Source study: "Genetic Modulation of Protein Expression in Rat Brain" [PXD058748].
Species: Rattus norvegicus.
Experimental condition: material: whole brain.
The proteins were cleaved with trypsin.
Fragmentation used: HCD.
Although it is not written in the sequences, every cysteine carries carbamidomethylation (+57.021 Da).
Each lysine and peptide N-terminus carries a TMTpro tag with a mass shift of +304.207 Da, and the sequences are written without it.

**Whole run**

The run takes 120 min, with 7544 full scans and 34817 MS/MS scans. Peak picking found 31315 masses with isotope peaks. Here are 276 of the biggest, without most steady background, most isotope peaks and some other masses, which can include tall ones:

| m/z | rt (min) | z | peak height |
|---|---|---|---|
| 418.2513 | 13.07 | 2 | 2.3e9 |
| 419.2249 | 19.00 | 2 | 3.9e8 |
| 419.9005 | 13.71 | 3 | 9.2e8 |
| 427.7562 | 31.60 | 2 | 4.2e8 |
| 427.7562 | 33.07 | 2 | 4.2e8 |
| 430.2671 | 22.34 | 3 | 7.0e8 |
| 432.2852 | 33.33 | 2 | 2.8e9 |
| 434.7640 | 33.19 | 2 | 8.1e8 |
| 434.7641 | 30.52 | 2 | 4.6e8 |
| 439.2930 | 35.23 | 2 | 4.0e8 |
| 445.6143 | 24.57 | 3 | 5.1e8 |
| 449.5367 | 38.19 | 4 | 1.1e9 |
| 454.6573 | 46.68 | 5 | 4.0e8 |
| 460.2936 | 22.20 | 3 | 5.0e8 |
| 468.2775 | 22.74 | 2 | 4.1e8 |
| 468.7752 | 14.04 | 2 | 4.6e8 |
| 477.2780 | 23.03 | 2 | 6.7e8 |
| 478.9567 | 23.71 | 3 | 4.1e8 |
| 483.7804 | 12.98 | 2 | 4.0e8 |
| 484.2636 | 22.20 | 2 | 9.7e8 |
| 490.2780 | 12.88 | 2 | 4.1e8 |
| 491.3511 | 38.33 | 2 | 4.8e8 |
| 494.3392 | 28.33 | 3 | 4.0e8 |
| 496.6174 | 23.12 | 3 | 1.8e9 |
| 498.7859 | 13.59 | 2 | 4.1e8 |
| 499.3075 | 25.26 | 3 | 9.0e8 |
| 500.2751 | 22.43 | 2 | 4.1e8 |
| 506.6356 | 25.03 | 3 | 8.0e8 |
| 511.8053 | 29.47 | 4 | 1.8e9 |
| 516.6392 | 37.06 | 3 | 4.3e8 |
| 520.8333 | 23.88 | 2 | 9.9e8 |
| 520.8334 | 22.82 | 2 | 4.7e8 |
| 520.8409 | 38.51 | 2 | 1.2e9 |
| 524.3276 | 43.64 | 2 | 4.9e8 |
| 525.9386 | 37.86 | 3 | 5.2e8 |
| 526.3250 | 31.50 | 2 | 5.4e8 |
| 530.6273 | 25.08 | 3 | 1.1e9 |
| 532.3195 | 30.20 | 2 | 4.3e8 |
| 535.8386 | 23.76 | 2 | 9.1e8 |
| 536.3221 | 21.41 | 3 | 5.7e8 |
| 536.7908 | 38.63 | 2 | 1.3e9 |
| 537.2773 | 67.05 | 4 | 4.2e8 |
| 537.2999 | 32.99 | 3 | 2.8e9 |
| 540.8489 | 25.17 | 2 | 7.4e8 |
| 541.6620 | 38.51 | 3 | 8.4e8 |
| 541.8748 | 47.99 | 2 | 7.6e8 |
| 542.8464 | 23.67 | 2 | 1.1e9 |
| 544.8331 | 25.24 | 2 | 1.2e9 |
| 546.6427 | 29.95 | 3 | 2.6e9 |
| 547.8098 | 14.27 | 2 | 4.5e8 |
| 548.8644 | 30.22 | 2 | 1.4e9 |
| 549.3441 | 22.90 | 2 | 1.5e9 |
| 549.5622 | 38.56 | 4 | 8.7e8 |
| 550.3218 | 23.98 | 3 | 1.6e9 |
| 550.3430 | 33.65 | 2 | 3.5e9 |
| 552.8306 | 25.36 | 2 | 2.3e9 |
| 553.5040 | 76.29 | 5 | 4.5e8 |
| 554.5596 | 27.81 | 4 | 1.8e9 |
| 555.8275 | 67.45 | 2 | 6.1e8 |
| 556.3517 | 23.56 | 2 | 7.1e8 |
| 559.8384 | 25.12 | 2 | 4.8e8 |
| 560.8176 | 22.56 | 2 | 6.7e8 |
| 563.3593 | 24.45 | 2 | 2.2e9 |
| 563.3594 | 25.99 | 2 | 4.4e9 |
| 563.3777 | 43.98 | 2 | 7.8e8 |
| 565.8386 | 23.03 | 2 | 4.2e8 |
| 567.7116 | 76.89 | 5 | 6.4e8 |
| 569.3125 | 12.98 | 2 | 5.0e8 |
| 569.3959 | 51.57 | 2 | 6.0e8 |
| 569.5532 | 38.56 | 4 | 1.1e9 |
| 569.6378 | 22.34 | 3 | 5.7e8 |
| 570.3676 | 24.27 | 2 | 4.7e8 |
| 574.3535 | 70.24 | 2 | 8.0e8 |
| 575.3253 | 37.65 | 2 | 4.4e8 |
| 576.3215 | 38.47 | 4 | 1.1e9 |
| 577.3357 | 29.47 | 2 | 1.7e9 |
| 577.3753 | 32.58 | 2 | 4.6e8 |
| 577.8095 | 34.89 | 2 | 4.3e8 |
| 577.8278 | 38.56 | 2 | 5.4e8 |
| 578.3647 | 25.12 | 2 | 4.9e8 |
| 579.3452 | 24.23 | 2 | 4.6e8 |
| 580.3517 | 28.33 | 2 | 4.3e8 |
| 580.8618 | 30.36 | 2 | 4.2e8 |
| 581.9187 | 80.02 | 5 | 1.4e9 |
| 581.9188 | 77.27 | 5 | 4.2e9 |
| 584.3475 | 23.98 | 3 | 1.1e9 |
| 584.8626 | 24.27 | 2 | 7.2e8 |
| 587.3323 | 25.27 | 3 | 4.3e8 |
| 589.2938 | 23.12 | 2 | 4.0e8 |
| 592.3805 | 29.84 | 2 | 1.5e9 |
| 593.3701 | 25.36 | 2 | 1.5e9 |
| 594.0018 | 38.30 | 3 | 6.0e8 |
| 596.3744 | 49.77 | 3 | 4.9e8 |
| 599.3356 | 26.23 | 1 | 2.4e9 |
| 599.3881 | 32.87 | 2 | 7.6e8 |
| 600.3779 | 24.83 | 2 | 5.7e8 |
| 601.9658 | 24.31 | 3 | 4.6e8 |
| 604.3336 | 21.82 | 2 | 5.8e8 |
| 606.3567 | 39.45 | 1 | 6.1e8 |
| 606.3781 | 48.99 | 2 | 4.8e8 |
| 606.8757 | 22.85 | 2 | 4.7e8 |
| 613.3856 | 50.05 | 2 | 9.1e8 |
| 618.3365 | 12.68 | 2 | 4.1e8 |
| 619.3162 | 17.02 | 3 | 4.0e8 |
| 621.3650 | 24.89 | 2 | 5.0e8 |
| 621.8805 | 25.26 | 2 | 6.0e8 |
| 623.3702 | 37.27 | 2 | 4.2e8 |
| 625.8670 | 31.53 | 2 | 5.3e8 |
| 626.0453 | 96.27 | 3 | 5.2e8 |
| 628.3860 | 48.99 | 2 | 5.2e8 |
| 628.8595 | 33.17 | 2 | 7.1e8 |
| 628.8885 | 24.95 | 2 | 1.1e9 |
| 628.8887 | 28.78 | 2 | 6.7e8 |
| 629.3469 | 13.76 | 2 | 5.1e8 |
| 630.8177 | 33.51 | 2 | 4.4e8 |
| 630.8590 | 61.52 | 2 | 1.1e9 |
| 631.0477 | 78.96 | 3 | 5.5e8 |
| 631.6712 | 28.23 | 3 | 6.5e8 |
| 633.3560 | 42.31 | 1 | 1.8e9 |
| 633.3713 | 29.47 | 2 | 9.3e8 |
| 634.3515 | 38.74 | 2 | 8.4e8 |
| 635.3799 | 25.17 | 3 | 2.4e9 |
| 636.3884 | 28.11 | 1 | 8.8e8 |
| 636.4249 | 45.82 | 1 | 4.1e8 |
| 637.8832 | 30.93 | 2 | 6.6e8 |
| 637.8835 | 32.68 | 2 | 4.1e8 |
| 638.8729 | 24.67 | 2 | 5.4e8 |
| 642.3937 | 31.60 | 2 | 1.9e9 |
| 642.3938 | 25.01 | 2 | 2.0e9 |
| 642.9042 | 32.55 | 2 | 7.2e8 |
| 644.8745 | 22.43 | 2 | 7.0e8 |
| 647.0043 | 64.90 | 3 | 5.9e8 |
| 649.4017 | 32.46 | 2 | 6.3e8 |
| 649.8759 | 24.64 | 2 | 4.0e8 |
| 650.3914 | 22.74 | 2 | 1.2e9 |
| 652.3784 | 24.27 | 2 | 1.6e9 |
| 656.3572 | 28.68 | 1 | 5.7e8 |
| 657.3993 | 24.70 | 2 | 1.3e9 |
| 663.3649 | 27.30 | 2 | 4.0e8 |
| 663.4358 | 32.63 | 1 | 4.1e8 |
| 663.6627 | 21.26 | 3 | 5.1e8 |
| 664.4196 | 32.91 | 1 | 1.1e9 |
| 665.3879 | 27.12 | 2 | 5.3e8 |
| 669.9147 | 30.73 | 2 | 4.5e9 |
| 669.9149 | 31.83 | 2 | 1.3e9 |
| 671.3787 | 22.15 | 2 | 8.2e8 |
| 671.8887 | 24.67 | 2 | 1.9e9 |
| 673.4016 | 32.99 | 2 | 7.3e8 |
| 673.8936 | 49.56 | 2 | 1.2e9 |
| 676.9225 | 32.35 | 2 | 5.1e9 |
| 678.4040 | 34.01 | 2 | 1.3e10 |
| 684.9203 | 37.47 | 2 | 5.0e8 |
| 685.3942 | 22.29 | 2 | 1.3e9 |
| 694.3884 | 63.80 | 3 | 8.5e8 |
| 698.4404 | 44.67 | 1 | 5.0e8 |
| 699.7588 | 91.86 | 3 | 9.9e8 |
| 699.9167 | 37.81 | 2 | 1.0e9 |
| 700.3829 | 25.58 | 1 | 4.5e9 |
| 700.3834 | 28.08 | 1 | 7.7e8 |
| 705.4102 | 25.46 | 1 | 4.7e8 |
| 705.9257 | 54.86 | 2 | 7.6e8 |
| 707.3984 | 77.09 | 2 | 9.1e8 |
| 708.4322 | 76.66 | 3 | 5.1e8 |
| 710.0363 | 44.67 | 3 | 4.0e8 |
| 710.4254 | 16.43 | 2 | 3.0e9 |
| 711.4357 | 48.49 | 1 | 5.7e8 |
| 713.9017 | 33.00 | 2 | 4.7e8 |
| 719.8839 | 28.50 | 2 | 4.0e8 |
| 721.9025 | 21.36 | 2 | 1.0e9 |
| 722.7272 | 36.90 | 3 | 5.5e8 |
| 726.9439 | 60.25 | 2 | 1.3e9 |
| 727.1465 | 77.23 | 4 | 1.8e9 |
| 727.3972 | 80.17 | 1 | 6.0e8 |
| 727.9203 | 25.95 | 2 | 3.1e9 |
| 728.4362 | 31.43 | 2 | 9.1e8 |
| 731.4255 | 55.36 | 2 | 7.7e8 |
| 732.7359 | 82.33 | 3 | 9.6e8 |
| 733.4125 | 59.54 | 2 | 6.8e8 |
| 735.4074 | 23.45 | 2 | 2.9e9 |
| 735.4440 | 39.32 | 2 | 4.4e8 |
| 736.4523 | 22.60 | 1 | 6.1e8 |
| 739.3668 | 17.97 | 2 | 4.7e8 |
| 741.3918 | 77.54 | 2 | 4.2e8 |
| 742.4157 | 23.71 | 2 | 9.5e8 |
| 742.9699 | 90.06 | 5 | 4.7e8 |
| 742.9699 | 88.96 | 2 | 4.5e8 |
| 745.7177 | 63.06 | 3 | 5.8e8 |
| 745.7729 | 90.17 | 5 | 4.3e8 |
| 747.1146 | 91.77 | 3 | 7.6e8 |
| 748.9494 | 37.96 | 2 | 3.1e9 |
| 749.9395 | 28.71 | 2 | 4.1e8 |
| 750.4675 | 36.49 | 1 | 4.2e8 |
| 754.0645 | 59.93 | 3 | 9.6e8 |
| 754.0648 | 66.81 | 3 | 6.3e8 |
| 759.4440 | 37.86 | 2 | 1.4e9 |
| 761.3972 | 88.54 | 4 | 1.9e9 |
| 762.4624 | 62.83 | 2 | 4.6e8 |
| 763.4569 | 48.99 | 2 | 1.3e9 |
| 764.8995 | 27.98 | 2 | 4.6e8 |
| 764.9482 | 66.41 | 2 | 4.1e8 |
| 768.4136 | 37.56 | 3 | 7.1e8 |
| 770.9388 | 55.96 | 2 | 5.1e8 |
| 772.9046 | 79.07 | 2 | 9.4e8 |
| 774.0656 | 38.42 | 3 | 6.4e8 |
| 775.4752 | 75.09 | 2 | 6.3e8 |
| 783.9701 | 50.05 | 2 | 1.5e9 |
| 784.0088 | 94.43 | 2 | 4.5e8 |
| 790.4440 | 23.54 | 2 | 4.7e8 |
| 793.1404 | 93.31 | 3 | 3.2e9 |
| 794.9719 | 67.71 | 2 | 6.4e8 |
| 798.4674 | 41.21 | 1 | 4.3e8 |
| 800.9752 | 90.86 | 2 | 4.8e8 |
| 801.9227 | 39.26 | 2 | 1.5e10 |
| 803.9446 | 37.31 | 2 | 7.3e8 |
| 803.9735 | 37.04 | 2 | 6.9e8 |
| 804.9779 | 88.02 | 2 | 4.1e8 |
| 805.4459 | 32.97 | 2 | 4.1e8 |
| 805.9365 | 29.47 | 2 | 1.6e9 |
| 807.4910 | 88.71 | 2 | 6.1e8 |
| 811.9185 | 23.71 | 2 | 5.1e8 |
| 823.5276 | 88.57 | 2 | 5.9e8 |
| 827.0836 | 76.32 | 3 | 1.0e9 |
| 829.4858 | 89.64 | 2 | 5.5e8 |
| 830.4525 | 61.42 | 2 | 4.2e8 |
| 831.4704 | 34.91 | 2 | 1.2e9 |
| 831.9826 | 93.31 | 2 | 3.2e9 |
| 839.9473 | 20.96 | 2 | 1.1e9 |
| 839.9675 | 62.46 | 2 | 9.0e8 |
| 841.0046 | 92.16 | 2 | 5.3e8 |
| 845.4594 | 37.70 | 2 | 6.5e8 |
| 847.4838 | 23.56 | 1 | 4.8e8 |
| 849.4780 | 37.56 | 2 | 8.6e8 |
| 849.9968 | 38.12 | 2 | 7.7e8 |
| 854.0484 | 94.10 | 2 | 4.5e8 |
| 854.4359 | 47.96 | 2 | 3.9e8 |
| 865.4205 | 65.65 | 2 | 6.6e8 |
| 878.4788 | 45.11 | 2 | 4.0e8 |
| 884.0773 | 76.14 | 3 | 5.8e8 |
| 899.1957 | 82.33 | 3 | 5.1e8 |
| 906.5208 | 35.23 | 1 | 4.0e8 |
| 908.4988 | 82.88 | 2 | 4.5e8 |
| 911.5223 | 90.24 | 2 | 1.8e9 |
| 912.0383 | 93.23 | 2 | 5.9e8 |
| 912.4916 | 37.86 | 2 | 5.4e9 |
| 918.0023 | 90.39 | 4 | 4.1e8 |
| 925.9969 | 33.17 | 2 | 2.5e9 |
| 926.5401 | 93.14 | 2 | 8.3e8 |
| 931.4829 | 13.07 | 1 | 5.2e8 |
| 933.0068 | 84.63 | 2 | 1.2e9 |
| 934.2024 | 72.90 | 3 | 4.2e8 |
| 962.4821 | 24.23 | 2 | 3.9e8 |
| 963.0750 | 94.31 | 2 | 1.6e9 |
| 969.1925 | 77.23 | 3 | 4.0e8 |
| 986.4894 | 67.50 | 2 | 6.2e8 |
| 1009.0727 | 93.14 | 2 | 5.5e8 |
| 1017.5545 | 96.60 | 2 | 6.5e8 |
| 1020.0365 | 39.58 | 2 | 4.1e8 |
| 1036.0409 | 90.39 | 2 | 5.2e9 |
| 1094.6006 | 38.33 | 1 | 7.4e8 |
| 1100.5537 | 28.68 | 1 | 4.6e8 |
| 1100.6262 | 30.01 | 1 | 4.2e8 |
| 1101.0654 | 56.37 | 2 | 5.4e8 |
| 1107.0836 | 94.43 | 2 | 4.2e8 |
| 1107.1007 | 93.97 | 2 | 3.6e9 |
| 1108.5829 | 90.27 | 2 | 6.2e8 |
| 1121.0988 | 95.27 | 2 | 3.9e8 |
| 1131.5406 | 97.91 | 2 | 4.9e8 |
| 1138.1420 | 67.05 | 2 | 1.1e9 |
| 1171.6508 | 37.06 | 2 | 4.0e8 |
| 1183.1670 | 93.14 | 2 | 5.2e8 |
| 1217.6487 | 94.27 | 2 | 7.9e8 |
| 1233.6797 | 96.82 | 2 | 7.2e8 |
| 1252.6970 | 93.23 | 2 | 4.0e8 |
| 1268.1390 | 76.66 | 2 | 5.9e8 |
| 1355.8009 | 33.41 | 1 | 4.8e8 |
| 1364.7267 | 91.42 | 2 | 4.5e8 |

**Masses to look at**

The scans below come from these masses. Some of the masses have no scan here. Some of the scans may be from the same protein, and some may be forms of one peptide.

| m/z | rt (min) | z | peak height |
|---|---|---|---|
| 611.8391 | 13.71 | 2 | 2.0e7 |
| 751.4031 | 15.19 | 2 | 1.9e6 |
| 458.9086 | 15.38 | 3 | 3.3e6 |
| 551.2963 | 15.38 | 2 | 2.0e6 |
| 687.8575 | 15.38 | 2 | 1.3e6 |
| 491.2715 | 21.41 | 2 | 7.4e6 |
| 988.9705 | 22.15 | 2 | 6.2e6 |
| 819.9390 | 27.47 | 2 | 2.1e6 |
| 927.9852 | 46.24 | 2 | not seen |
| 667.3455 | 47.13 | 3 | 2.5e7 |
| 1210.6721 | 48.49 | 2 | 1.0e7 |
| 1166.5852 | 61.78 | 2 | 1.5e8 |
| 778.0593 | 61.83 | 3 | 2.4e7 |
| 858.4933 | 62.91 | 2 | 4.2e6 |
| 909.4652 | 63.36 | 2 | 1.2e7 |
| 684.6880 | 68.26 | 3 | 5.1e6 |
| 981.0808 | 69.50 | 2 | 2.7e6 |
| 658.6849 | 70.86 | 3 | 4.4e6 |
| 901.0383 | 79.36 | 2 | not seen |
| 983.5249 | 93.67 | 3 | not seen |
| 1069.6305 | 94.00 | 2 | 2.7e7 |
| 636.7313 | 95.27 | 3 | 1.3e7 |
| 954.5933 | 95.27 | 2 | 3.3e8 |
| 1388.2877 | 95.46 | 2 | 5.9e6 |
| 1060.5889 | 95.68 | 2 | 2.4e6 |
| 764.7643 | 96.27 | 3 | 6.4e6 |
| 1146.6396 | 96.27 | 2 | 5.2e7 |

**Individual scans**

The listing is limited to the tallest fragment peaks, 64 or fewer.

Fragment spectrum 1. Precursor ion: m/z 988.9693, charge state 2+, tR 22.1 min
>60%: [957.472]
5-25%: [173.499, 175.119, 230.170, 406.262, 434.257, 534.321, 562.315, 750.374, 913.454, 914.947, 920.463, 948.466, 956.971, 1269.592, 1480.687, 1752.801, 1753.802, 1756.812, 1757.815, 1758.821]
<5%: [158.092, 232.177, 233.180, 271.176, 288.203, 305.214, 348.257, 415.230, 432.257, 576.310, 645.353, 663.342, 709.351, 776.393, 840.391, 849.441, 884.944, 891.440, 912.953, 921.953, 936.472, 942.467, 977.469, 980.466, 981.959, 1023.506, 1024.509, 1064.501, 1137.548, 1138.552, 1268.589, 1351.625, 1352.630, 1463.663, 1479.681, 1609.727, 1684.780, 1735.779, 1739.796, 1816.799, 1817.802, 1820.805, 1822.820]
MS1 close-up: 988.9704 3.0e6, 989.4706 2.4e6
Peptide call: EQM(ox)MNSSVSSGSGSLR (99%)
Protein: Disks large homolog 1 (Dlg1, A0A0G2K1M2)
Peaks accounted for:
158.092,y_1-NH3+
175.119,y_1+
271.176,y_2-NH3+
288.203,y_2+
305.214,intact tag
406.262,a_1+
415.230,y_4-NH3+
432.257,y_4+
434.257,b_1+
534.321,a_2+
562.315,b_2+
576.310,y_6+
645.353,b_3-CH4SO+
663.342,y_7+
709.351,b_3+
750.374,y_8+
776.393,b_4-CH4SO+
840.391,b_4+
849.441,y_9+
936.472,y_10+
956.971,precursor-CH4SO++
977.469,b_6-CH4SO+
980.466,precursor-NH3++
1023.506,y_11+
1024.509,y_11+ M+1
1064.501,b_7-CH4SO+
1137.548,y_12+
1138.552,y_12+ M+1
1268.589,y_13+
1351.625,y_14-CH4SO+
1479.681,y_15-CH4SO+

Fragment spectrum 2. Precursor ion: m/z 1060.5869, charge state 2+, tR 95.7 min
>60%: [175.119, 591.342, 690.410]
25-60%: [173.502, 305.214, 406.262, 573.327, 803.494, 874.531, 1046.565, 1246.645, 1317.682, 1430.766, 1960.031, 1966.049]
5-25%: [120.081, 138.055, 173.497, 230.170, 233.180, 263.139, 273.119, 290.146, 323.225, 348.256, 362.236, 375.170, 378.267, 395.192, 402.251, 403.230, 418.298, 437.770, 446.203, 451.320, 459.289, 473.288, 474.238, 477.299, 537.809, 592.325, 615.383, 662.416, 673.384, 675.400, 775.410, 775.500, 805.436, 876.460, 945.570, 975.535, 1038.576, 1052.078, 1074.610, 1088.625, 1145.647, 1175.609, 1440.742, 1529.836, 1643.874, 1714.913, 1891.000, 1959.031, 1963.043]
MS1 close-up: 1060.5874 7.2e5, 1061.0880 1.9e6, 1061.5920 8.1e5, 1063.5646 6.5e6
Peptide call: TANVIAAEAVTCLVIDR (99%)
Protein: cGMP-dependent protein kinase (Prkg1, A0A8I6A9E8)
Peaks accounted for:
175.119,y_1+
273.119,y_2-NH3+
290.146,y_2+
305.214,intact tag
375.170,TCL internal
378.267,a_1+
403.230,y_3+
406.262,b_1+
459.289,b_2-H2O+
474.238,VTCL internal
477.299,b_2+
573.327,b_3-H2O+
591.342,b_3+
615.383,y_5+
662.416,a_4+
673.384,b_4-NH3+
690.410,b_4+
775.410,y_6+
775.500,a_5+
803.494,b_5+
874.531,b_6+
876.460,y_7+
945.570,b_7+
975.535,y_8+
1046.565,y_9+
1052.078,precursor-NH3++
1074.610,b_8+
1145.647,b_9+
1175.609,y_10+
1246.645,y_11+
1317.682,y_12+
1430.766,y_13+
1529.836,y_14+
1643.874,y_15+
1714.913,y_16+

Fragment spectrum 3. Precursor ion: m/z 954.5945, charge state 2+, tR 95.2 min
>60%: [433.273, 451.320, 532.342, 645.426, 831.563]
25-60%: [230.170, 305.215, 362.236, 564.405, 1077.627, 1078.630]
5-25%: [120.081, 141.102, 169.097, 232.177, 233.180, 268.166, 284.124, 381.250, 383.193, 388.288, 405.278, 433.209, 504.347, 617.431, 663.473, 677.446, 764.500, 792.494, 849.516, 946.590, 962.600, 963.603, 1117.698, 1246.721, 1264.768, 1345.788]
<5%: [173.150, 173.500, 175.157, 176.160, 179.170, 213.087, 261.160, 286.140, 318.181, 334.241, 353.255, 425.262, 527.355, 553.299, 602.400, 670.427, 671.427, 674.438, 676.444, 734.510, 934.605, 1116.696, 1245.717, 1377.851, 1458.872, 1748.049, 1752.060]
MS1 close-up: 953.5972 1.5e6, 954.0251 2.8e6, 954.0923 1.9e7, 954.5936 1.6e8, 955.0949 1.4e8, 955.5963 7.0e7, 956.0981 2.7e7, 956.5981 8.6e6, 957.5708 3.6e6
Peptide call: GAVLFGLDPAVIK (99%)
Protein: Heat shock 70 kDa protein 12A (Hspa12a, A0A8I6A691)
Peaks accounted for:
120.081,imm. F
141.102,PA-CO internal
169.097,PA internal
213.087,DP internal
261.160,LF internal
268.166,PAV internal
284.124,DPA internal
286.140,GLD internal
305.215,intact tag
318.181,LFG internal
334.241,a_1+
362.236,b_1+
381.250,PAVI internal
383.193,GLDP internal
405.278,a_2+
433.209,FGLD internal
433.273,b_2+
451.320,y_1+
504.347,a_3+
532.342,b_3+
564.405,y_2+
617.431,a_4+
645.426,b_4+
663.473,y_3+
734.510,y_4+
764.500,a_5+
792.494,b_5+
831.563,y_5+
849.516,b_6+
934.605,a_7+
946.590,y_6+
962.600,b_7+
963.603,b_7+ M+1
1077.627,b_8+
1078.630,b_8+ M+1
1116.696,y_8+
1117.698,y_8+ M+1
1245.717,b_10+

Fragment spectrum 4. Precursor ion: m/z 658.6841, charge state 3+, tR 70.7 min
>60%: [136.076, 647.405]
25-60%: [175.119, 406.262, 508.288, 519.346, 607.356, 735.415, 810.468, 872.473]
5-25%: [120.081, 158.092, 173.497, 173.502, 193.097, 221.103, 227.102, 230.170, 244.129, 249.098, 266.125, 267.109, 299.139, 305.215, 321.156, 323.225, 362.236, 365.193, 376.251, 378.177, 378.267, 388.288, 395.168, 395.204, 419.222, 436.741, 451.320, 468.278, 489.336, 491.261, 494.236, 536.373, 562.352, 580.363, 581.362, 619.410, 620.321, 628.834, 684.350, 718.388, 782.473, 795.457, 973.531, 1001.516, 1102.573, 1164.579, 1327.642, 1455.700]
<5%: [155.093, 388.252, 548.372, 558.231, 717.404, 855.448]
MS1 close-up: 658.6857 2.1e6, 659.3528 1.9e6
Peptide call: TLQYYEHQVIGYR (99%)
Protein: Guanylate cyclase soluble subunit alpha-2 (Gucy1a2, Q9WVI4)
Peaks accounted for:
136.076,imm. Y
158.092,y_1-NH3+
175.119,y_1+
249.098,EH-H2O internal
266.125,HQ internal
267.109,EH internal
305.215,intact tag
321.156,y_2-NH3+
365.193,HQV internal
378.177,y_3-NH3+
378.267,a_1+
395.168,EHQ internal
395.204,y_3+
406.262,b_1+
436.741,y_7++
491.261,y_4-NH3+
494.236,EHQV internal
508.288,y_4+
519.346,b_2+
558.231,YEHQ internal
607.356,y_5+
619.410,a_3+
620.321,b_7++
647.405,b_3+
684.350,b_8++
718.388,y_6-NH3+
735.415,y_6+
782.473,a_4+
810.468,b_4+
855.448,y_7-NH3+
872.473,y_7+
973.531,b_5+
1001.516,y_8+
1102.573,b_6+
1164.579,y_9+
1327.642,y_10+
1455.700,y_11+

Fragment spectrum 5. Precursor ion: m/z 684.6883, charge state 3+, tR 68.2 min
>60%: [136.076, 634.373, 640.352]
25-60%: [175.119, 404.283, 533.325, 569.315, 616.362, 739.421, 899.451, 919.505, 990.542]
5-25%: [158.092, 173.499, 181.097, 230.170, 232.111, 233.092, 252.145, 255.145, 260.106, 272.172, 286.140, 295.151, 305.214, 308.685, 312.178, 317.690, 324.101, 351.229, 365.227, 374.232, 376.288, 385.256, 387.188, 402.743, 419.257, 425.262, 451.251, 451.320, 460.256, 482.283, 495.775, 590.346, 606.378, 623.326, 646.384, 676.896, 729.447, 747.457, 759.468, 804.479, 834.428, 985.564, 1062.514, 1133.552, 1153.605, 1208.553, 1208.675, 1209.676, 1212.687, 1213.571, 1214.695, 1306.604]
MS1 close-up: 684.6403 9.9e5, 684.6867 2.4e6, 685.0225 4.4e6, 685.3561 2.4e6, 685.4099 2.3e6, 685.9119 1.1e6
Peptide call: VETIGDAYCVASGLHR (99%)
Protein: Guanylate cyclase soluble subunit alpha-2 (Gucy1a2, Q9WVI4)
Peaks accounted for:
136.076,imm. Y
158.092,y_1-NH3+
175.119,y_1+
232.111,CV-CO internal
260.106,CV internal
286.140,IGD internal
295.151,y_2-NH3+
305.214,intact tag
312.178,y_2+
324.101,YC internal
376.288,a_1+
387.188,TIGD internal
404.283,b_1+
425.262,y_3+
482.283,y_4+
533.325,b_2+
569.315,y_5+
606.378,a_3+
616.362,b_3-H2O+
623.326,y_6-NH3+
634.373,b_3+
640.352,y_6+
729.447,b_4-H2O+
739.421,y_7+
747.457,b_4+
804.479,b_5+
899.451,y_8+
919.505,b_6+
990.542,b_7+
1062.514,y_9+
1133.552,y_10+
1153.605,b_8+

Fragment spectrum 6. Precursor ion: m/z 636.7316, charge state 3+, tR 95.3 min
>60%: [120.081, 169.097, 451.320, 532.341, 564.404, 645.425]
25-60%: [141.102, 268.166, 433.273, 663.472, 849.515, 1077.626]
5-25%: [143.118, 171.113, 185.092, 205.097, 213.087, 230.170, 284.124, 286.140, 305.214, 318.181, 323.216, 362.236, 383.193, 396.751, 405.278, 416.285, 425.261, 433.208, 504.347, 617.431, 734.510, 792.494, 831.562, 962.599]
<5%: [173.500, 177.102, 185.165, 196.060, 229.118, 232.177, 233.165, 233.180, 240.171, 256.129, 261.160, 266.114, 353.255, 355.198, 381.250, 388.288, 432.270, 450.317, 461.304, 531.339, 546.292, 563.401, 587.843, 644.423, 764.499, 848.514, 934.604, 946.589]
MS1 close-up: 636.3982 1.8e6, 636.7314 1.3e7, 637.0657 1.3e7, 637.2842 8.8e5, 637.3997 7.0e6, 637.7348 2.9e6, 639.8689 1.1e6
Same neutral mass as scan 3, in a different charge state and at about the same time. Recurring here: that scan's b_7+, b_8+, y_1+, y_2+, y_3+, y_4+, y_5+ and y_6+.
Peptide call: GAVLFGLDPAVIK (99%)
Protein: Heat shock 70 kDa protein 12A (Hspa12a, A0A8I6A691)
Peaks accounted for:
120.081,imm. F
141.102,PA-CO internal
143.118,AV-CO internal
169.097,PA internal
171.113,AV internal
177.102,FG-CO internal
185.092,DP-CO internal
205.097,FG internal
213.087,DP internal
229.118,LD internal
233.165,LF-CO internal
261.160,LF internal
268.166,PAV internal
284.124,DPA internal
286.140,GLD internal
305.214,intact tag
318.181,LFG internal
362.236,b_1+
381.250,PAVI internal
383.193,GLDP internal
405.278,a_2+
416.285,y_5++
433.208,FGLD internal
433.273,b_2+
451.320,y_1+
504.347,a_3+
532.341,b_3+
564.404,y_2+
617.431,a_4+
645.425,b_4+
663.472,y_3+
734.510,y_4+
764.499,a_5+
792.494,b_5+
831.562,y_5+
849.515,b_6+
934.604,a_7+
946.589,y_6+
962.599,b_7+
1077.626,b_8+

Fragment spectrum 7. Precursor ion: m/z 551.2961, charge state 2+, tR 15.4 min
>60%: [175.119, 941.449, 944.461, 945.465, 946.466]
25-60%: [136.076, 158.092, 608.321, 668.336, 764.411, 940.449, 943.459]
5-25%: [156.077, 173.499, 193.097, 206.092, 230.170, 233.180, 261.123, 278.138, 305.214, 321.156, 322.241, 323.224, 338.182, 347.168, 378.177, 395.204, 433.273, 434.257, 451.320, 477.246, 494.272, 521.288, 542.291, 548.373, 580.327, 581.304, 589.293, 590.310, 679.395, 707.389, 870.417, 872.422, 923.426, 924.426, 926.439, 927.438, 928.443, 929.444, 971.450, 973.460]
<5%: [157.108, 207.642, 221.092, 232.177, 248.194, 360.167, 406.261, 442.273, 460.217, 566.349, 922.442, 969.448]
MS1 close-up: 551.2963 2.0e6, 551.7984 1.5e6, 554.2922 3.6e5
Peptide call: ESSVGYR (99%)
Protein: Ras and Rab interactor 1 (Rin1, M0R999)
Peaks accounted for:
136.076,imm. Y
157.108,y_1-H2O+
158.092,y_1-NH3+
175.119,y_1+
305.214,intact tag
321.156,y_2-NH3+
338.182,y_2+
378.177,y_3-NH3+
395.204,y_3+
406.261,a_1+
434.257,b_1+
477.246,y_4-NH3+
494.272,y_4+
521.288,b_2+
542.291,precursor-H2O++
580.327,a_3+
581.304,y_5+
590.310,b_3-H2O+
608.321,b_3+
668.336,y_6+
679.395,a_4+
707.389,b_4+
764.411,b_5+

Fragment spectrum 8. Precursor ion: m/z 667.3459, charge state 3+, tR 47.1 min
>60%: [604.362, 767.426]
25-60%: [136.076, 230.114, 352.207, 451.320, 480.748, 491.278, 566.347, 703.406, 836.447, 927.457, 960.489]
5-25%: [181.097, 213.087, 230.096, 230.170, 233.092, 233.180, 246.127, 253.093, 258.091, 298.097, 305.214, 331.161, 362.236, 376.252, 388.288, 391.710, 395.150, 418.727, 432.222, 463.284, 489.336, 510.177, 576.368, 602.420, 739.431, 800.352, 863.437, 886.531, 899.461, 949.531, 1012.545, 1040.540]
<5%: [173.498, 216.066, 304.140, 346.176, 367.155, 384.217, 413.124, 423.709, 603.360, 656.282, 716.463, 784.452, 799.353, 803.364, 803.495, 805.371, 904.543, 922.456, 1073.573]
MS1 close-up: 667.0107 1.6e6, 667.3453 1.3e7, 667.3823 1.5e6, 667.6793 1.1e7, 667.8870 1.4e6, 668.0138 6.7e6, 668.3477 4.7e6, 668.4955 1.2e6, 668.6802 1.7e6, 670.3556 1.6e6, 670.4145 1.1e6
Peptide call: GELYCLPCHDK (99%)
Protein: LIM and senescent cell antigen-like-containing domain protein (RGD1560732_predicted, A6K3T2)
Peaks accounted for:
136.076,imm. Y
230.096,PC-CO internal
253.093,HD internal
258.091,PC internal
298.097,CH internal
305.214,intact tag
352.207,y_3++
362.236,b_1+
395.150,PCH internal
413.124,CHD internal
423.709,y_4-NH3++
432.222,y_4++
451.320,y_1+
463.284,a_2+
480.748,y_5++
491.278,b_2+
510.177,PCHD internal
566.347,y_2+
576.368,a_3+
604.362,b_3+
703.406,y_3+
739.431,a_4+
767.426,b_4+
863.437,y_4+
899.461,a_5+
927.457,b_5+
960.489,y_5+
1012.545,a_6+
1040.540,b_6+
1073.573,y_6+

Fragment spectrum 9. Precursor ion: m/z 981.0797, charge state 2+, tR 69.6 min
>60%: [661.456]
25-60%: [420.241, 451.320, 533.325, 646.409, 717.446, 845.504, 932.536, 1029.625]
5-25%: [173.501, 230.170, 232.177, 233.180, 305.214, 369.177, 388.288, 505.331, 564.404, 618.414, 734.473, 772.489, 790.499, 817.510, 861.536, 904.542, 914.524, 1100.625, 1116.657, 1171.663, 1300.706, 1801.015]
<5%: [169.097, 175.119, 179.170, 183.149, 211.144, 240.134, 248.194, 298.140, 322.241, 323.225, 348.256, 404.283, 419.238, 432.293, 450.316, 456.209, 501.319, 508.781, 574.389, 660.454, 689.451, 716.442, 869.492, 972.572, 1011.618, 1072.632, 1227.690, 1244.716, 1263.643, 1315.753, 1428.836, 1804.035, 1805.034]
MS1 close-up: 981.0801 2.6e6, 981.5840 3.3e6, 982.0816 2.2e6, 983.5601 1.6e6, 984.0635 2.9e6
Peptide call: DILAQSPAAEPLK (99%)
Protein: Laminin subunit beta-1 (Lamb1, A0A8I5ZQ25)
Peaks accounted for:
169.097,PA internal
183.149,PL-CO internal
211.144,PL internal
240.134,PAA internal
298.140,AEP internal
305.214,intact tag
369.177,PAAE internal
420.241,b_1+
451.320,y_1+
505.331,a_2+
533.325,b_2+
564.404,y_2+
618.414,a_3+
646.409,b_3+
661.456,y_3+
689.451,a_4+
717.446,b_4+
772.489,y_4-H2O+
790.499,y_4+
817.510,a_5+
845.504,b_5+
861.536,y_5+
904.542,a_6+
914.524,b_6-H2O+
932.536,b_6+
972.572,precursor-NH3++
1011.618,y_7-H2O+
1029.625,y_7+
1072.632,a_8+
1100.625,b_8+
1116.657,y_8+
1171.663,b_9+
1227.690,y_9-NH3+
1244.716,y_9+
1300.706,b_10+
1315.753,y_10+
1428.836,y_11+

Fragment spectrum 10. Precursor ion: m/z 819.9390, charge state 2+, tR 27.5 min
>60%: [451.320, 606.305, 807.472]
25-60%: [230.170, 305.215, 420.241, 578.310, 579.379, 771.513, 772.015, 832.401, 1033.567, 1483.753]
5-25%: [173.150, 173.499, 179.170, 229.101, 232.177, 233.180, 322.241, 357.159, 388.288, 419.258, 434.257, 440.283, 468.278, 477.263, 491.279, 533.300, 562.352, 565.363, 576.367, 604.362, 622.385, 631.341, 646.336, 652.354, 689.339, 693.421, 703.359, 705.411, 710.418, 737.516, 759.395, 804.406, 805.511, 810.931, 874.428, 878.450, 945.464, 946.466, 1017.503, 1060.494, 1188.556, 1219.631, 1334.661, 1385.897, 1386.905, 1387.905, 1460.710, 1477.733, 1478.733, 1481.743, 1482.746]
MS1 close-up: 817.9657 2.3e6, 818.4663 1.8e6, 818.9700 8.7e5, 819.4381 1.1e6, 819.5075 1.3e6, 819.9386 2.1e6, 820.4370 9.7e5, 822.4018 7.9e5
Peptide call: DGEPEPMQK (99%)
Protein: Retinoblastoma-binding protein 5 (Rbbp5, A6IC52)
Peaks accounted for:
229.101,PM internal
305.215,intact tag
357.159,PMQ internal
420.241,b_1+
451.320,y_1+
477.263,b_2+
562.352,y_2-NH3+
578.310,a_3+
579.379,y_2+
606.305,b_3+
703.359,b_4+
710.418,y_3+
804.406,a_5+
807.472,y_4+
810.931,precursor-H2O++
832.401,b_5+
1033.567,y_6+
1060.494,b_7+
1188.556,b_8+
1219.631,y_8+

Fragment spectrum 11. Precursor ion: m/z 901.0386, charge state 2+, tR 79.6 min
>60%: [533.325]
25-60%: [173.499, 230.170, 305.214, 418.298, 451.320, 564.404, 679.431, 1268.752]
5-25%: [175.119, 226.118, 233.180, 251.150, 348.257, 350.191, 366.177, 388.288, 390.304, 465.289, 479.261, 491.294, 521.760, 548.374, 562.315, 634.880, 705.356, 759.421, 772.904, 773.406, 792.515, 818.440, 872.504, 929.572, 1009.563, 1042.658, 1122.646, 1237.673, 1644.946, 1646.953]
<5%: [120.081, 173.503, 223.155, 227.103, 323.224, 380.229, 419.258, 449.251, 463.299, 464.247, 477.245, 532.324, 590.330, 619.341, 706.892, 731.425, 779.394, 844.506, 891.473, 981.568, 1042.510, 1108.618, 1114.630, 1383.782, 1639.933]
Peptide call: LDPELHLDIK (99%)
Protein: Interleukin enhancer-binding factor 2 (Ilf2, Q7TP98)
Peaks accounted for:
223.155,LH-CO internal
227.103,PE internal
251.150,LH internal
305.214,intact tag
366.177,HLD internal
390.304,a_1+
418.298,b_1+
451.320,y_1+
465.289,y_5++
477.245,PELH internal
479.261,LHLD internal
533.325,b_2+
564.404,y_2+
590.330,PELHL internal
619.341,b_8++
634.880,y_8++
679.431,y_3+
705.356,PELHLD internal
731.425,a_4+
759.421,b_4+
792.515,y_4+
844.506,a_5+
872.504,b_5+
929.572,y_5+
981.568,a_6+
1009.563,b_6+
1042.658,y_6+
1122.646,b_7+
1237.673,b_8+
1268.752,y_8+
1383.782,y_9+

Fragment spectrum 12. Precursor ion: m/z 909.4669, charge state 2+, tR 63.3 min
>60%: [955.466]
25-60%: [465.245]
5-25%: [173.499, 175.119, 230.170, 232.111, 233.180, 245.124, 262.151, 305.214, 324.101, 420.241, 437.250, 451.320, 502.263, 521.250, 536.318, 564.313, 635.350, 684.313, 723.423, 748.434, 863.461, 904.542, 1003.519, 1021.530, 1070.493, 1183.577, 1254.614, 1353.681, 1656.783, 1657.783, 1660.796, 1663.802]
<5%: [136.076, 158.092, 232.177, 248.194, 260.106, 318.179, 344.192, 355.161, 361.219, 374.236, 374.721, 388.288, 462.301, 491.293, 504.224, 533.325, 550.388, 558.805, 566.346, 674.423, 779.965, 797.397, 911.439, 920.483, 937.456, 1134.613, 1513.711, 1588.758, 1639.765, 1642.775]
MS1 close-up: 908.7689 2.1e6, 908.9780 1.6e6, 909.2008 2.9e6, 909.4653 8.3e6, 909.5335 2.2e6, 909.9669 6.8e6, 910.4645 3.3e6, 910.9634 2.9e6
Peptide call: CVALDGTIYCVSR (99%)
Protein: Kelch repeat and BTB domain containing 11 (Kbtbd11, D4A5J1)
Peaks accounted for:
136.076,imm. Y
158.092,y_1-NH3+
175.119,y_1+
232.111,CV-CO internal
245.124,y_2-NH3+
260.106,CV internal
262.151,y_2+
305.214,intact tag
324.101,YC internal
344.192,y_3-NH3+
361.219,y_3+
437.250,a_1+
465.245,b_1+
504.224,y_4-NH3+
521.250,y_4+
536.318,a_2+
564.313,b_2+
635.350,b_3+
684.313,y_5+
748.434,b_4+
797.397,y_6+
863.461,b_5+
920.483,b_6+
937.456,y_8-H2O+
955.466,y_8+
1003.519,b_7-H2O+
1021.530,b_7+
1070.493,y_9+
1134.613,b_8+
1183.577,y_10+
1254.614,y_11+
1353.681,y_12+

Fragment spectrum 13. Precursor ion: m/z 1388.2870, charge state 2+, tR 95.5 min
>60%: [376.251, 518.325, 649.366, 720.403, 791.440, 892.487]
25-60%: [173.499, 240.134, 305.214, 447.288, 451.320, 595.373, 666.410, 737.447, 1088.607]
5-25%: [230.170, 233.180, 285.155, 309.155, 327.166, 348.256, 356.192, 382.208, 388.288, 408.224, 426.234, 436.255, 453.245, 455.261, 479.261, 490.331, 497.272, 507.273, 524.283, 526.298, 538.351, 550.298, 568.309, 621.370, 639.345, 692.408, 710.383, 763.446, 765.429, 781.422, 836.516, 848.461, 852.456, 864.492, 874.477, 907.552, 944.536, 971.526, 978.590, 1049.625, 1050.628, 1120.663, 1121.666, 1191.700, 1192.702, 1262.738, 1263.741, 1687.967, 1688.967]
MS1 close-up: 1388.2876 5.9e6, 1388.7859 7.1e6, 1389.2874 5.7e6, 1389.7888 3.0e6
Peptide call: AAAMAATPVPAASVAAAAAAVAAGSK (99%)
Protein: Guanylate cyclase soluble subunit alpha-2 (Gucy1a2, Q9WVI4)
Peaks accounted for:
240.134,PAA internal
285.155,AAAA internal
305.214,intact tag
327.166,PAAS internal
348.256,a_1+
376.251,b_1+
426.234,PAASV internal
436.255,PVPAA internal
447.288,b_2+
451.320,y_1+
490.331,a_3+
497.272,PAASVA internal
518.325,b_3+
538.351,y_2+
595.373,y_3+
621.370,a_4+
649.366,b_4+
666.410,y_4+
692.408,a_5+
720.403,b_5+
737.447,y_5+
763.446,a_6+
791.440,b_6+
836.516,y_6+
864.492,a_7+
874.477,b_7-H2O+
892.487,b_7+
907.552,y_7+
971.526,b_8-H2O+
978.590,y_8+
1049.625,y_9+
1050.628,y_9+ M+1
1088.607,b_9+
1120.663,y_10+
1121.666,y_10+ M+1
1191.700,y_11+
1192.702,y_11+ M+1
1262.738,y_12+
1263.741,y_12+ M+1
1687.967,y_17+
1688.967,y_17+ M+1

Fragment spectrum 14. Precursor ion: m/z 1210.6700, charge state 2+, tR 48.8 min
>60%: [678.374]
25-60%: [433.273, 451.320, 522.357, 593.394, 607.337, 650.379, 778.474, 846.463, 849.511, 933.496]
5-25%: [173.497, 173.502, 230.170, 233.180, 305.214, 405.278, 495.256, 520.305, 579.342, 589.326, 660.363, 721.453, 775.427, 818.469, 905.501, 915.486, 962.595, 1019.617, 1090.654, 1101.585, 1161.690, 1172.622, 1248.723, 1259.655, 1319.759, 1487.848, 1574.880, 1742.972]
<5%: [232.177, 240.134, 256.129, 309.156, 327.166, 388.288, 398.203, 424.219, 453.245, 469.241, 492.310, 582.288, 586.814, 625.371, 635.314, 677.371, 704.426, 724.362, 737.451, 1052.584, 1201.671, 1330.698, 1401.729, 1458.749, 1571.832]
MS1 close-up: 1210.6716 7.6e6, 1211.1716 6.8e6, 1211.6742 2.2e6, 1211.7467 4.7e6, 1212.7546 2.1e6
Peptide call: QSSAPASPAASAAGLAGQAAK (99%)
Protein: Calcium/calmodulin-dependent protein kinase type II subunit gamma (Camk2g, P11730)
Peaks accounted for:
240.134,APA internal
256.129,SAP internal
305.214,intact tag
327.166,SAPA internal
398.203,PAASA internal
405.278,a_1+
424.219,PASPA internal
433.273,b_1+
451.320,y_1+
469.241,PAASAA internal
492.310,a_2+
495.256,PASPAA internal
520.305,b_2+
522.357,y_2+
579.342,a_3+
589.326,b_3-H2O+
593.394,y_3+
607.337,b_3+
650.379,a_4+
660.363,b_4-H2O+
678.374,b_4+
704.426,y_4-NH3+
721.453,y_4+
775.427,b_5+
778.474,y_5+
818.469,a_6+
846.463,b_6+
849.511,y_6+
905.501,a_7+
915.486,b_7-H2O+
933.496,b_7+
962.595,y_7+
1019.617,y_8+
1090.654,y_9+
1101.585,b_9+
1161.690,y_10+
1172.622,b_10+
1201.671,precursor-H2O++
1248.723,y_11+
1259.655,b_11+
1319.759,y_12+
1330.698,b_12+
1401.729,b_13+
1458.749,b_14+
1487.848,y_14+
1571.832,b_15+
1574.880,y_15+
1742.972,y_17+

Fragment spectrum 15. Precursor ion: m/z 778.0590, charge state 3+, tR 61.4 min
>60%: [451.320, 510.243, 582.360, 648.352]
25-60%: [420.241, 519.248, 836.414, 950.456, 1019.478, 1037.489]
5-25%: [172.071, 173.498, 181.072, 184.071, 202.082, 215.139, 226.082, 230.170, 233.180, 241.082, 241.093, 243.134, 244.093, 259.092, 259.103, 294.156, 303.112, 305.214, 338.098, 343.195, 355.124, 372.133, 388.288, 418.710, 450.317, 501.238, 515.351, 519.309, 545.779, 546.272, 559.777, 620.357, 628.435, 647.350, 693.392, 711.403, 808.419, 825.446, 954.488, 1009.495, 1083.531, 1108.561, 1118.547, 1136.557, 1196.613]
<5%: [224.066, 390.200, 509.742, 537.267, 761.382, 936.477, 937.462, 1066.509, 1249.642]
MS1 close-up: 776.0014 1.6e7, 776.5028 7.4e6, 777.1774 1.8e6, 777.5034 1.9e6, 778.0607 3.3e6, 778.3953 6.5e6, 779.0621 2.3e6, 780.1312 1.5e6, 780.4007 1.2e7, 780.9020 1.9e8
Peptide call: DVEMGNSVIEENEMK (99%)
Protein: Excitatory amino acid transporter 1 (Slc1a3, P24942)
Peaks accounted for:
172.071,GN internal
184.071,NS-H2O internal
202.082,NS internal
215.139,IE-CO internal
226.082,EN-H2O internal
241.082,EE-H2O internal
241.093,GNS-H2O internal
243.134,IE internal
244.093,EN internal
259.092,EE internal
259.103,GNS internal
303.112,MGN internal
305.214,intact tag
420.241,b_1+
451.320,y_1+
519.309,b_2+
582.360,y_2+
620.357,a_3+
648.352,b_3+
693.392,y_3-H2O+
711.403,y_3+
761.382,b_4-H2O+
808.419,y_4-NH3+
825.446,y_4+
836.414,b_5+
936.477,y_5-H2O+
937.462,y_5-NH3+
950.456,b_6+
954.488,y_5+
1009.495,a_7+
1019.478,b_7-H2O+
1037.489,b_7+
1066.509,y_6-NH3+
1083.531,y_6+
1108.561,a_8+
1118.547,b_8-H2O+
1136.557,b_8+
1196.613,y_7+
1249.642,b_9+

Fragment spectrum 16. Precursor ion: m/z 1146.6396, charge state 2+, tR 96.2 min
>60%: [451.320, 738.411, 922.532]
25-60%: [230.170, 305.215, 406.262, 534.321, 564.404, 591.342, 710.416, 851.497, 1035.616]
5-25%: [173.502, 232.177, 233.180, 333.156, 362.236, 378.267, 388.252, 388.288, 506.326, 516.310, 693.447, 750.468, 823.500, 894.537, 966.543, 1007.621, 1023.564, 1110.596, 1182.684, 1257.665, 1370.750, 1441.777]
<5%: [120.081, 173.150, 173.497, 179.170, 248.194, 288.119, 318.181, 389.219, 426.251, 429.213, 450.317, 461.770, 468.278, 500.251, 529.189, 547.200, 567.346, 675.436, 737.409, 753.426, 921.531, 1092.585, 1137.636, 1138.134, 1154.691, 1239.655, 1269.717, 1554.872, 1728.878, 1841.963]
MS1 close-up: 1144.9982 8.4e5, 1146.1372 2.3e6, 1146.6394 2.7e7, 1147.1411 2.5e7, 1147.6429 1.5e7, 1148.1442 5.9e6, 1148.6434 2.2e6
Peptide call: TQGFLALFSGDTGEIK (99%)
Protein: RuvB-like helicase (Ruvbl2, Q4QQS4)
Peaks accounted for:
120.081,imm. F
288.119,TGE internal
305.215,intact tag
318.181,GFL internal
333.156,QGF internal
378.267,a_1+
389.219,GFLA internal
406.262,b_1+
451.320,y_1+
506.326,a_2+
516.310,b_2-H2O+
534.321,b_2+
564.404,y_2+
591.342,b_3+
675.436,y_3-H2O+
693.447,y_3+
710.416,a_4+
738.411,b_4+
750.468,y_4+
823.500,a_5+
851.497,b_5+
894.537,a_6+
922.532,b_6+
966.543,y_6+
1007.621,a_7+
1023.564,y_7+
1035.616,b_7+
1092.585,y_8-H2O+
1110.596,y_8+
1137.636,precursor-H2O++
1138.134,precursor-NH3++
1154.691,a_8+
1182.684,b_8+
1239.655,y_9-H2O+
1257.665,y_9+
1269.717,b_9+
1370.750,y_10+
1441.777,b_11+
1554.872,y_12+
1728.878,b_14+
1841.963,b_15+

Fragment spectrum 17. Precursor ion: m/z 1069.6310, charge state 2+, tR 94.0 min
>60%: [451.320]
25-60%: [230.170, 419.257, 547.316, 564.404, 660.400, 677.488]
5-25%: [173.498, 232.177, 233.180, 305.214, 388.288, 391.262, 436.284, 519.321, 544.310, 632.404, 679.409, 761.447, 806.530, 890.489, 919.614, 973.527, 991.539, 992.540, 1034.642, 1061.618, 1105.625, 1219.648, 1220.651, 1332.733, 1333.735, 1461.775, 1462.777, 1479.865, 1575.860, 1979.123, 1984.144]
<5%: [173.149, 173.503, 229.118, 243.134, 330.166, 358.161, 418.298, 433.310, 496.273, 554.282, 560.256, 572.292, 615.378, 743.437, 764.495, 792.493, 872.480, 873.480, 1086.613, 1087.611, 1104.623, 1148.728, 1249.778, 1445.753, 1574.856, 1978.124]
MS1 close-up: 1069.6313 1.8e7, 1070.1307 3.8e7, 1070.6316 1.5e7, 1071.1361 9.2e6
Peptide call: NQITETLDLELIK (99%)
Protein: T-complex 11 like 1 (Tcp11l1, A0A8I5ZPS2)
Peaks accounted for:
229.118,LD internal
243.134,LE internal
305.214,intact tag
330.166,TLD internal
358.161,DLE internal
391.262,a_1+
419.257,b_1+
433.310,y_1-H2O+
451.320,y_1+
519.321,a_2+
547.316,b_2+
564.404,y_2+
632.404,a_3+
660.400,b_3+
677.488,y_3+
743.437,b_4-H2O+
761.447,b_4+
806.530,y_4+
872.480,b_5-H2O+
873.480,b_5-H2O+ M+1
890.489,b_5+
919.614,y_5+
973.527,b_6-H2O+
991.539,b_6+
992.540,b_6+ M+1
1034.642,y_6+
1086.613,b_7-H2O+
1087.611,b_7-H2O+ M+1
1104.623,b_7+
1219.648,b_8+
1220.651,b_8+ M+1
1332.733,b_9+
1333.735,b_9+ M+1
1461.775,b_10+
1574.856,b_11+

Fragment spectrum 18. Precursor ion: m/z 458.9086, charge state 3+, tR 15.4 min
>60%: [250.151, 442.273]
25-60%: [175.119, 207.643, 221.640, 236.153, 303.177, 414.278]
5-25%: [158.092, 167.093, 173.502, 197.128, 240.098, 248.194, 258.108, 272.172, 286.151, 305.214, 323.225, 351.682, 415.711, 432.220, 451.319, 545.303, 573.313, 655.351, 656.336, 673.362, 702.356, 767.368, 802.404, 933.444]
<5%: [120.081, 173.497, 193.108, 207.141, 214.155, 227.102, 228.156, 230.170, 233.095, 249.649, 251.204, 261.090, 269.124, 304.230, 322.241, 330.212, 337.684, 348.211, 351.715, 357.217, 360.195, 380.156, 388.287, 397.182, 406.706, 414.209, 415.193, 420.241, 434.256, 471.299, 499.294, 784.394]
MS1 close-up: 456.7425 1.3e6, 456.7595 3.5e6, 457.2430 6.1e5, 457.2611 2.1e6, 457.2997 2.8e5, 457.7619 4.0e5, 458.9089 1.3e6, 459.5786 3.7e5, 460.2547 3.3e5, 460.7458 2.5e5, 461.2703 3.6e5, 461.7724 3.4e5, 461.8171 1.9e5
Peptide call: HMEQIEQR (99%)
Protein: S-phase cyclin A-associated protein in the ER (Scaper, A0ABK0M1U7)
Peaks accounted for:
158.092,y_1-NH3+
175.119,y_1+
221.640,b_1++
233.095,ME-CO internal
240.098,EQ-H2O internal
258.108,EQ internal
261.090,ME internal
286.151,y_2-NH3+
303.177,y_2+
305.214,intact tag
351.682,b_3++
406.706,b_4-H2O++
414.209,y_3-H2O+
414.278,a_1+
415.193,y_3-NH3+
415.711,b_4++
432.220,y_3+
442.273,b_1+
545.303,y_4+
573.313,b_2+
655.351,y_5-H2O+
656.336,y_5-NH3+
673.362,y_5+
702.356,b_3+
784.394,y_6-H2O+
802.404,y_6+
933.444,y_7+

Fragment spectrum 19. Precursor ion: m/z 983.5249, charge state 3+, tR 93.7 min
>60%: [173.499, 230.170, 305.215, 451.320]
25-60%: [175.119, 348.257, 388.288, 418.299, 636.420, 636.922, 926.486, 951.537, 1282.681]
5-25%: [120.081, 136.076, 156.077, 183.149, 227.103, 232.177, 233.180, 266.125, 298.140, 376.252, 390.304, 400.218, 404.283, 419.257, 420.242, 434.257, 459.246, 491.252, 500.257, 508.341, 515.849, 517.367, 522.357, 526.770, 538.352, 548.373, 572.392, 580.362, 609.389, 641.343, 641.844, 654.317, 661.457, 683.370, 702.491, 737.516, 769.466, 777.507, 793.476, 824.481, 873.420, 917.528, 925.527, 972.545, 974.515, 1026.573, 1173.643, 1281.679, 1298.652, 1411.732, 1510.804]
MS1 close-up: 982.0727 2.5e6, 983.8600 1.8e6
Peptide call: NTYSQTALDIVHQFTTSQASK (99%)
Protein: Caskin-1 (Caskin1, Q8VHK2)
Peaks accounted for:
120.081,imm. F
136.076,imm. Y
305.215,intact tag
419.257,b_1+
451.320,y_1+
538.352,y_2+
609.389,y_3+
683.370,b_3+
824.481,y_5+
925.527,y_6+
1026.573,y_7+
1173.643,y_8+
1298.652,b_9+
1411.732,b_10+
1510.804,b_11+

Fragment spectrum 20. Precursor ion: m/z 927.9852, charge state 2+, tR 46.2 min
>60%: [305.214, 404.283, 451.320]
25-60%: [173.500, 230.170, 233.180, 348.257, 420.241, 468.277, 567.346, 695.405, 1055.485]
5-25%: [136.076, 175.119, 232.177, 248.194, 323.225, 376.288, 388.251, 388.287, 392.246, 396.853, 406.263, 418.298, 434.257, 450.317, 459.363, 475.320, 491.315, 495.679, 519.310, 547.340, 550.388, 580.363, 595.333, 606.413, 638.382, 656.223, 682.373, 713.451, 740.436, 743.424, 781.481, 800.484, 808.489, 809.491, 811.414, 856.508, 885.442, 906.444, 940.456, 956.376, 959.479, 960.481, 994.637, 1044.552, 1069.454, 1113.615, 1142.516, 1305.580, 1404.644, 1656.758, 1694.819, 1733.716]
Peptide call: DVYEEDSYVK (99%)
Protein: Proto-oncogene tyrosine-protein kinase receptor Ret (Ret, G3V9H8)
Peaks accounted for:
136.076,imm. Y
305.214,intact tag
392.246,a_1+
420.241,b_1+
451.320,y_1+
491.315,a_2+
519.310,b_2+
550.388,y_2+
682.373,b_3+
713.451,y_3+
800.484,y_4+
811.414,b_4+
940.456,b_5+
1044.552,y_6+
1055.485,b_6+
1142.516,b_7+
1305.580,b_8+
1404.644,b_9+

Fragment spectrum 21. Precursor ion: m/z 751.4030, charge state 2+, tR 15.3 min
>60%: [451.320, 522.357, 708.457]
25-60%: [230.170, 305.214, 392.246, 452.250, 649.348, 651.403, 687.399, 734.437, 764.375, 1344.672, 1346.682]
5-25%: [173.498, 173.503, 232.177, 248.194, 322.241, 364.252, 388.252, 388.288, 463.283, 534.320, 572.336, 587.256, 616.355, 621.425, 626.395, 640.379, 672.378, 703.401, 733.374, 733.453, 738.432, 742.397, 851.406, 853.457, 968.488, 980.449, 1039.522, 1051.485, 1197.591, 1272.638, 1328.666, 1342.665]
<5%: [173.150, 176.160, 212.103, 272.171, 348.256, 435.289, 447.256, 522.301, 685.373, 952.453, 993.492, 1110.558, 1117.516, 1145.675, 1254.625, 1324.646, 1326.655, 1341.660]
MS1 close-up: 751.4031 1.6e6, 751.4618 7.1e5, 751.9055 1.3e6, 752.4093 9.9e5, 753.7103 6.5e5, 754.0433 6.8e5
Peptide call: SAADDSEAK (99%)
Protein: Nucleoprotein TPR (Tpr, F1MA98)
Peaks accounted for:
305.214,intact tag
364.252,a_1+
392.246,b_1+
435.289,a_2+
451.320,y_1+
463.283,b_2+
522.357,y_2+
534.320,b_3+
649.348,b_4+
651.403,y_3+
738.432,y_4+
742.397,precursor-H2O++
764.375,b_5+
851.406,b_6+
853.457,y_5+
952.453,a_7+
968.488,y_6+
980.449,b_7+
1039.522,y_7+
1051.485,b_8+
1110.558,y_8+

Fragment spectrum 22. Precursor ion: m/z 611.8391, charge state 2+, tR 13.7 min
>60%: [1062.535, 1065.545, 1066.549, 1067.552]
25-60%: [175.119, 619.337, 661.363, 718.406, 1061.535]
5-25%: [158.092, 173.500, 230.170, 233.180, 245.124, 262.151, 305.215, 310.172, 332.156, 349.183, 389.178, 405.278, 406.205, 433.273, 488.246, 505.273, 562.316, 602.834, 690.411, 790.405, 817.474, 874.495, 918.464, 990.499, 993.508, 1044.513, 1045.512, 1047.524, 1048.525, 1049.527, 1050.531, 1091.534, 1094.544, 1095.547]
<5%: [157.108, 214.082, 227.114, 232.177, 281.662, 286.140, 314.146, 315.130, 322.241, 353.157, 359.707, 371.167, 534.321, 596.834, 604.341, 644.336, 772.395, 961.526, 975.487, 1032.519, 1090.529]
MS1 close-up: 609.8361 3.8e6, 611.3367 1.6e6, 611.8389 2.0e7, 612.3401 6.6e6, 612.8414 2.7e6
Peptide call: QEGVVGSSR (99%)
Protein: H(+)/Cl(-) exchange transporter 3 (Clcn3, P51792)
Peaks accounted for:
157.108,y_1-H2O+
158.092,y_1-NH3+
175.119,y_1+
245.124,y_2-NH3+
262.151,y_2+
286.140,EGV internal
305.215,intact tag
332.156,y_3-NH3+
349.183,y_3+
389.178,y_4-NH3+
405.278,a_1+
406.205,y_4+
433.273,b_1+
488.246,y_5-NH3+
505.273,y_5+
534.321,a_2+
562.316,b_2+
602.834,precursor-H2O++
604.341,y_6+
619.337,b_3+
644.336,y_7-NH3+
661.363,y_7+
690.411,a_4+
718.406,b_4+
772.395,y_8-H2O+
790.405,y_8+
817.474,b_5+
874.495,b_6+
961.526,b_7+

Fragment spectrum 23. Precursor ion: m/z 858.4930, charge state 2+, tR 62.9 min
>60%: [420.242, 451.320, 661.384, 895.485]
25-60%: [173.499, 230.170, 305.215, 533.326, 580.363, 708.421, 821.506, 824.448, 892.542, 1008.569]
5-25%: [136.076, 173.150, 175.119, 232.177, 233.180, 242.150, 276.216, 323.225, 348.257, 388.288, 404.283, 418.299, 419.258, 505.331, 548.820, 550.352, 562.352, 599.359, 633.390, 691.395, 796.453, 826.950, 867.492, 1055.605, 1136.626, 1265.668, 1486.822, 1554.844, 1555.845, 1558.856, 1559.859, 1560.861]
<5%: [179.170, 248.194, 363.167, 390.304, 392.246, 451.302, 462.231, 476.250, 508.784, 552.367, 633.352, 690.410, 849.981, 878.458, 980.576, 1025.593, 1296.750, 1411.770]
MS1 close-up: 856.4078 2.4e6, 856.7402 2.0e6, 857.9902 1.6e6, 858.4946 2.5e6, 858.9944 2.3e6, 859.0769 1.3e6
Peptide call: DLQYALQEK (99%)
Protein: cGMP-dependent protein kinase (Prkg1, A0A8I6A9E8)
Peaks accounted for:
136.076,imm. Y
242.150,LQ internal
305.215,intact tag
363.167,QYA internal
392.246,a_1+
420.242,b_1+
451.320,y_1+
476.250,LQYA internal
505.331,a_2+
533.326,b_2+
562.352,y_2-H2O+
580.363,y_2+
633.390,a_3+
661.384,b_3+
690.410,y_3-H2O+
691.395,y_3-NH3+
708.421,y_3+
796.453,a_4+
821.506,y_4+
824.448,b_4+
849.981,precursor-NH3++
867.492,a_5+
878.458,b_5-NH3+
892.542,y_5+
895.485,b_5+
980.576,a_6+
1008.569,b_6+
1055.605,y_6+
1136.626,b_7+
1265.668,b_8+
1296.750,y_8+

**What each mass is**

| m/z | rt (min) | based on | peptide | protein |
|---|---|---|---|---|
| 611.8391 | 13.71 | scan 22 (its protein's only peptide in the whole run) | QEGVVGSSR | Clcn3 (rests on one peptide) |
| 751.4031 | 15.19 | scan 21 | SAADDSEAK | Tpr |
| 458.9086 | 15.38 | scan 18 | HMEQIEQR | Scaper |
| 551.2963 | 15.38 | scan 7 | ESSVGYR | Rin1 |
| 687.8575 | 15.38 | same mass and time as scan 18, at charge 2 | HMEQIEQR | Scaper |
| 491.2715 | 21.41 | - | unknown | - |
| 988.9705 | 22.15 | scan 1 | EQM(ox)MNSSVSSGSGSLR | Dlg1 |
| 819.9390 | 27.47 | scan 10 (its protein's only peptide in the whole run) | DGEPEPMQK | Rbbp5 (rests on one peptide) |
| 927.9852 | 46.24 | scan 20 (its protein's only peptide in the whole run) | DVYEEDSYVK | Ret (rests on one peptide) |
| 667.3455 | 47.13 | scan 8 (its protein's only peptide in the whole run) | GELYCLPCHDK | LIM and senescent cell antigen-like-containing domain protein (A6K3T2) (rests on one peptide) |
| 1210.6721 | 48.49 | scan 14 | QSSAPASPAASAAGLAGQAAK | Camk2g |
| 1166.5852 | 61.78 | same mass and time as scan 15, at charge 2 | DVEMGNSVIEENEMK | Slc1a3 |
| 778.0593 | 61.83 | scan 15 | DVEMGNSVIEENEMK | Slc1a3 |
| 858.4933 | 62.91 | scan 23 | DLQYALQEK | Prkg1 |
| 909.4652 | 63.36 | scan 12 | CVALDGTIYCVSR | Kbtbd11 |
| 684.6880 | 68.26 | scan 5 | VETIGDAYCVASGLHR | Gucy1a2 |
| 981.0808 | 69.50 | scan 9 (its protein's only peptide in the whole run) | DILAQSPAAEPLK | Lamb1 (rests on one peptide) |
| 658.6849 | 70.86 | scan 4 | TLQYYEHQVIGYR | Gucy1a2 |
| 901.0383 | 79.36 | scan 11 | LDPELHLDIK | Ilf2 |
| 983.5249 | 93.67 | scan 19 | NTYSQTALDIVHQFTTSQASK | Caskin1 |
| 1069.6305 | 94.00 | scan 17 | NQITETLDLELIK | Tcp11l1 |
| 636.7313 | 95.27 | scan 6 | GAVLFGLDPAVIK | Hspa12a |
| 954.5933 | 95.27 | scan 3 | GAVLFGLDPAVIK | Hspa12a |
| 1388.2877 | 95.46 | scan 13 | AAAMAATPVPAASVAAAAAAVAAGSK | Gucy1a2 |
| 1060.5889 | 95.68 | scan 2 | TANVIAAEAVTCLVIDR | Prkg1 |
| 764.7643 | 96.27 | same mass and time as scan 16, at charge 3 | TQGFLALFSGDTGEIK | Ruvbl2 |
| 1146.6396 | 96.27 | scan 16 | TQGFLALFSGDTGEIK | Ruvbl2 |

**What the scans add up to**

- Scans 2 and 23: 2 peptides of cGMP-dependent protein kinase (Prkg1, A0A8I6A9E8). These scans cover residues 6-14 and 317-333 of its 686 residues.
- Scans 4, 5 and 13: 3 peptides of Guanylate cyclase soluble subunit alpha-2 (Gucy1a2, Q9WVI4). These scans cover residues 50-75, 110-122 and 563-578 of its 730 residues.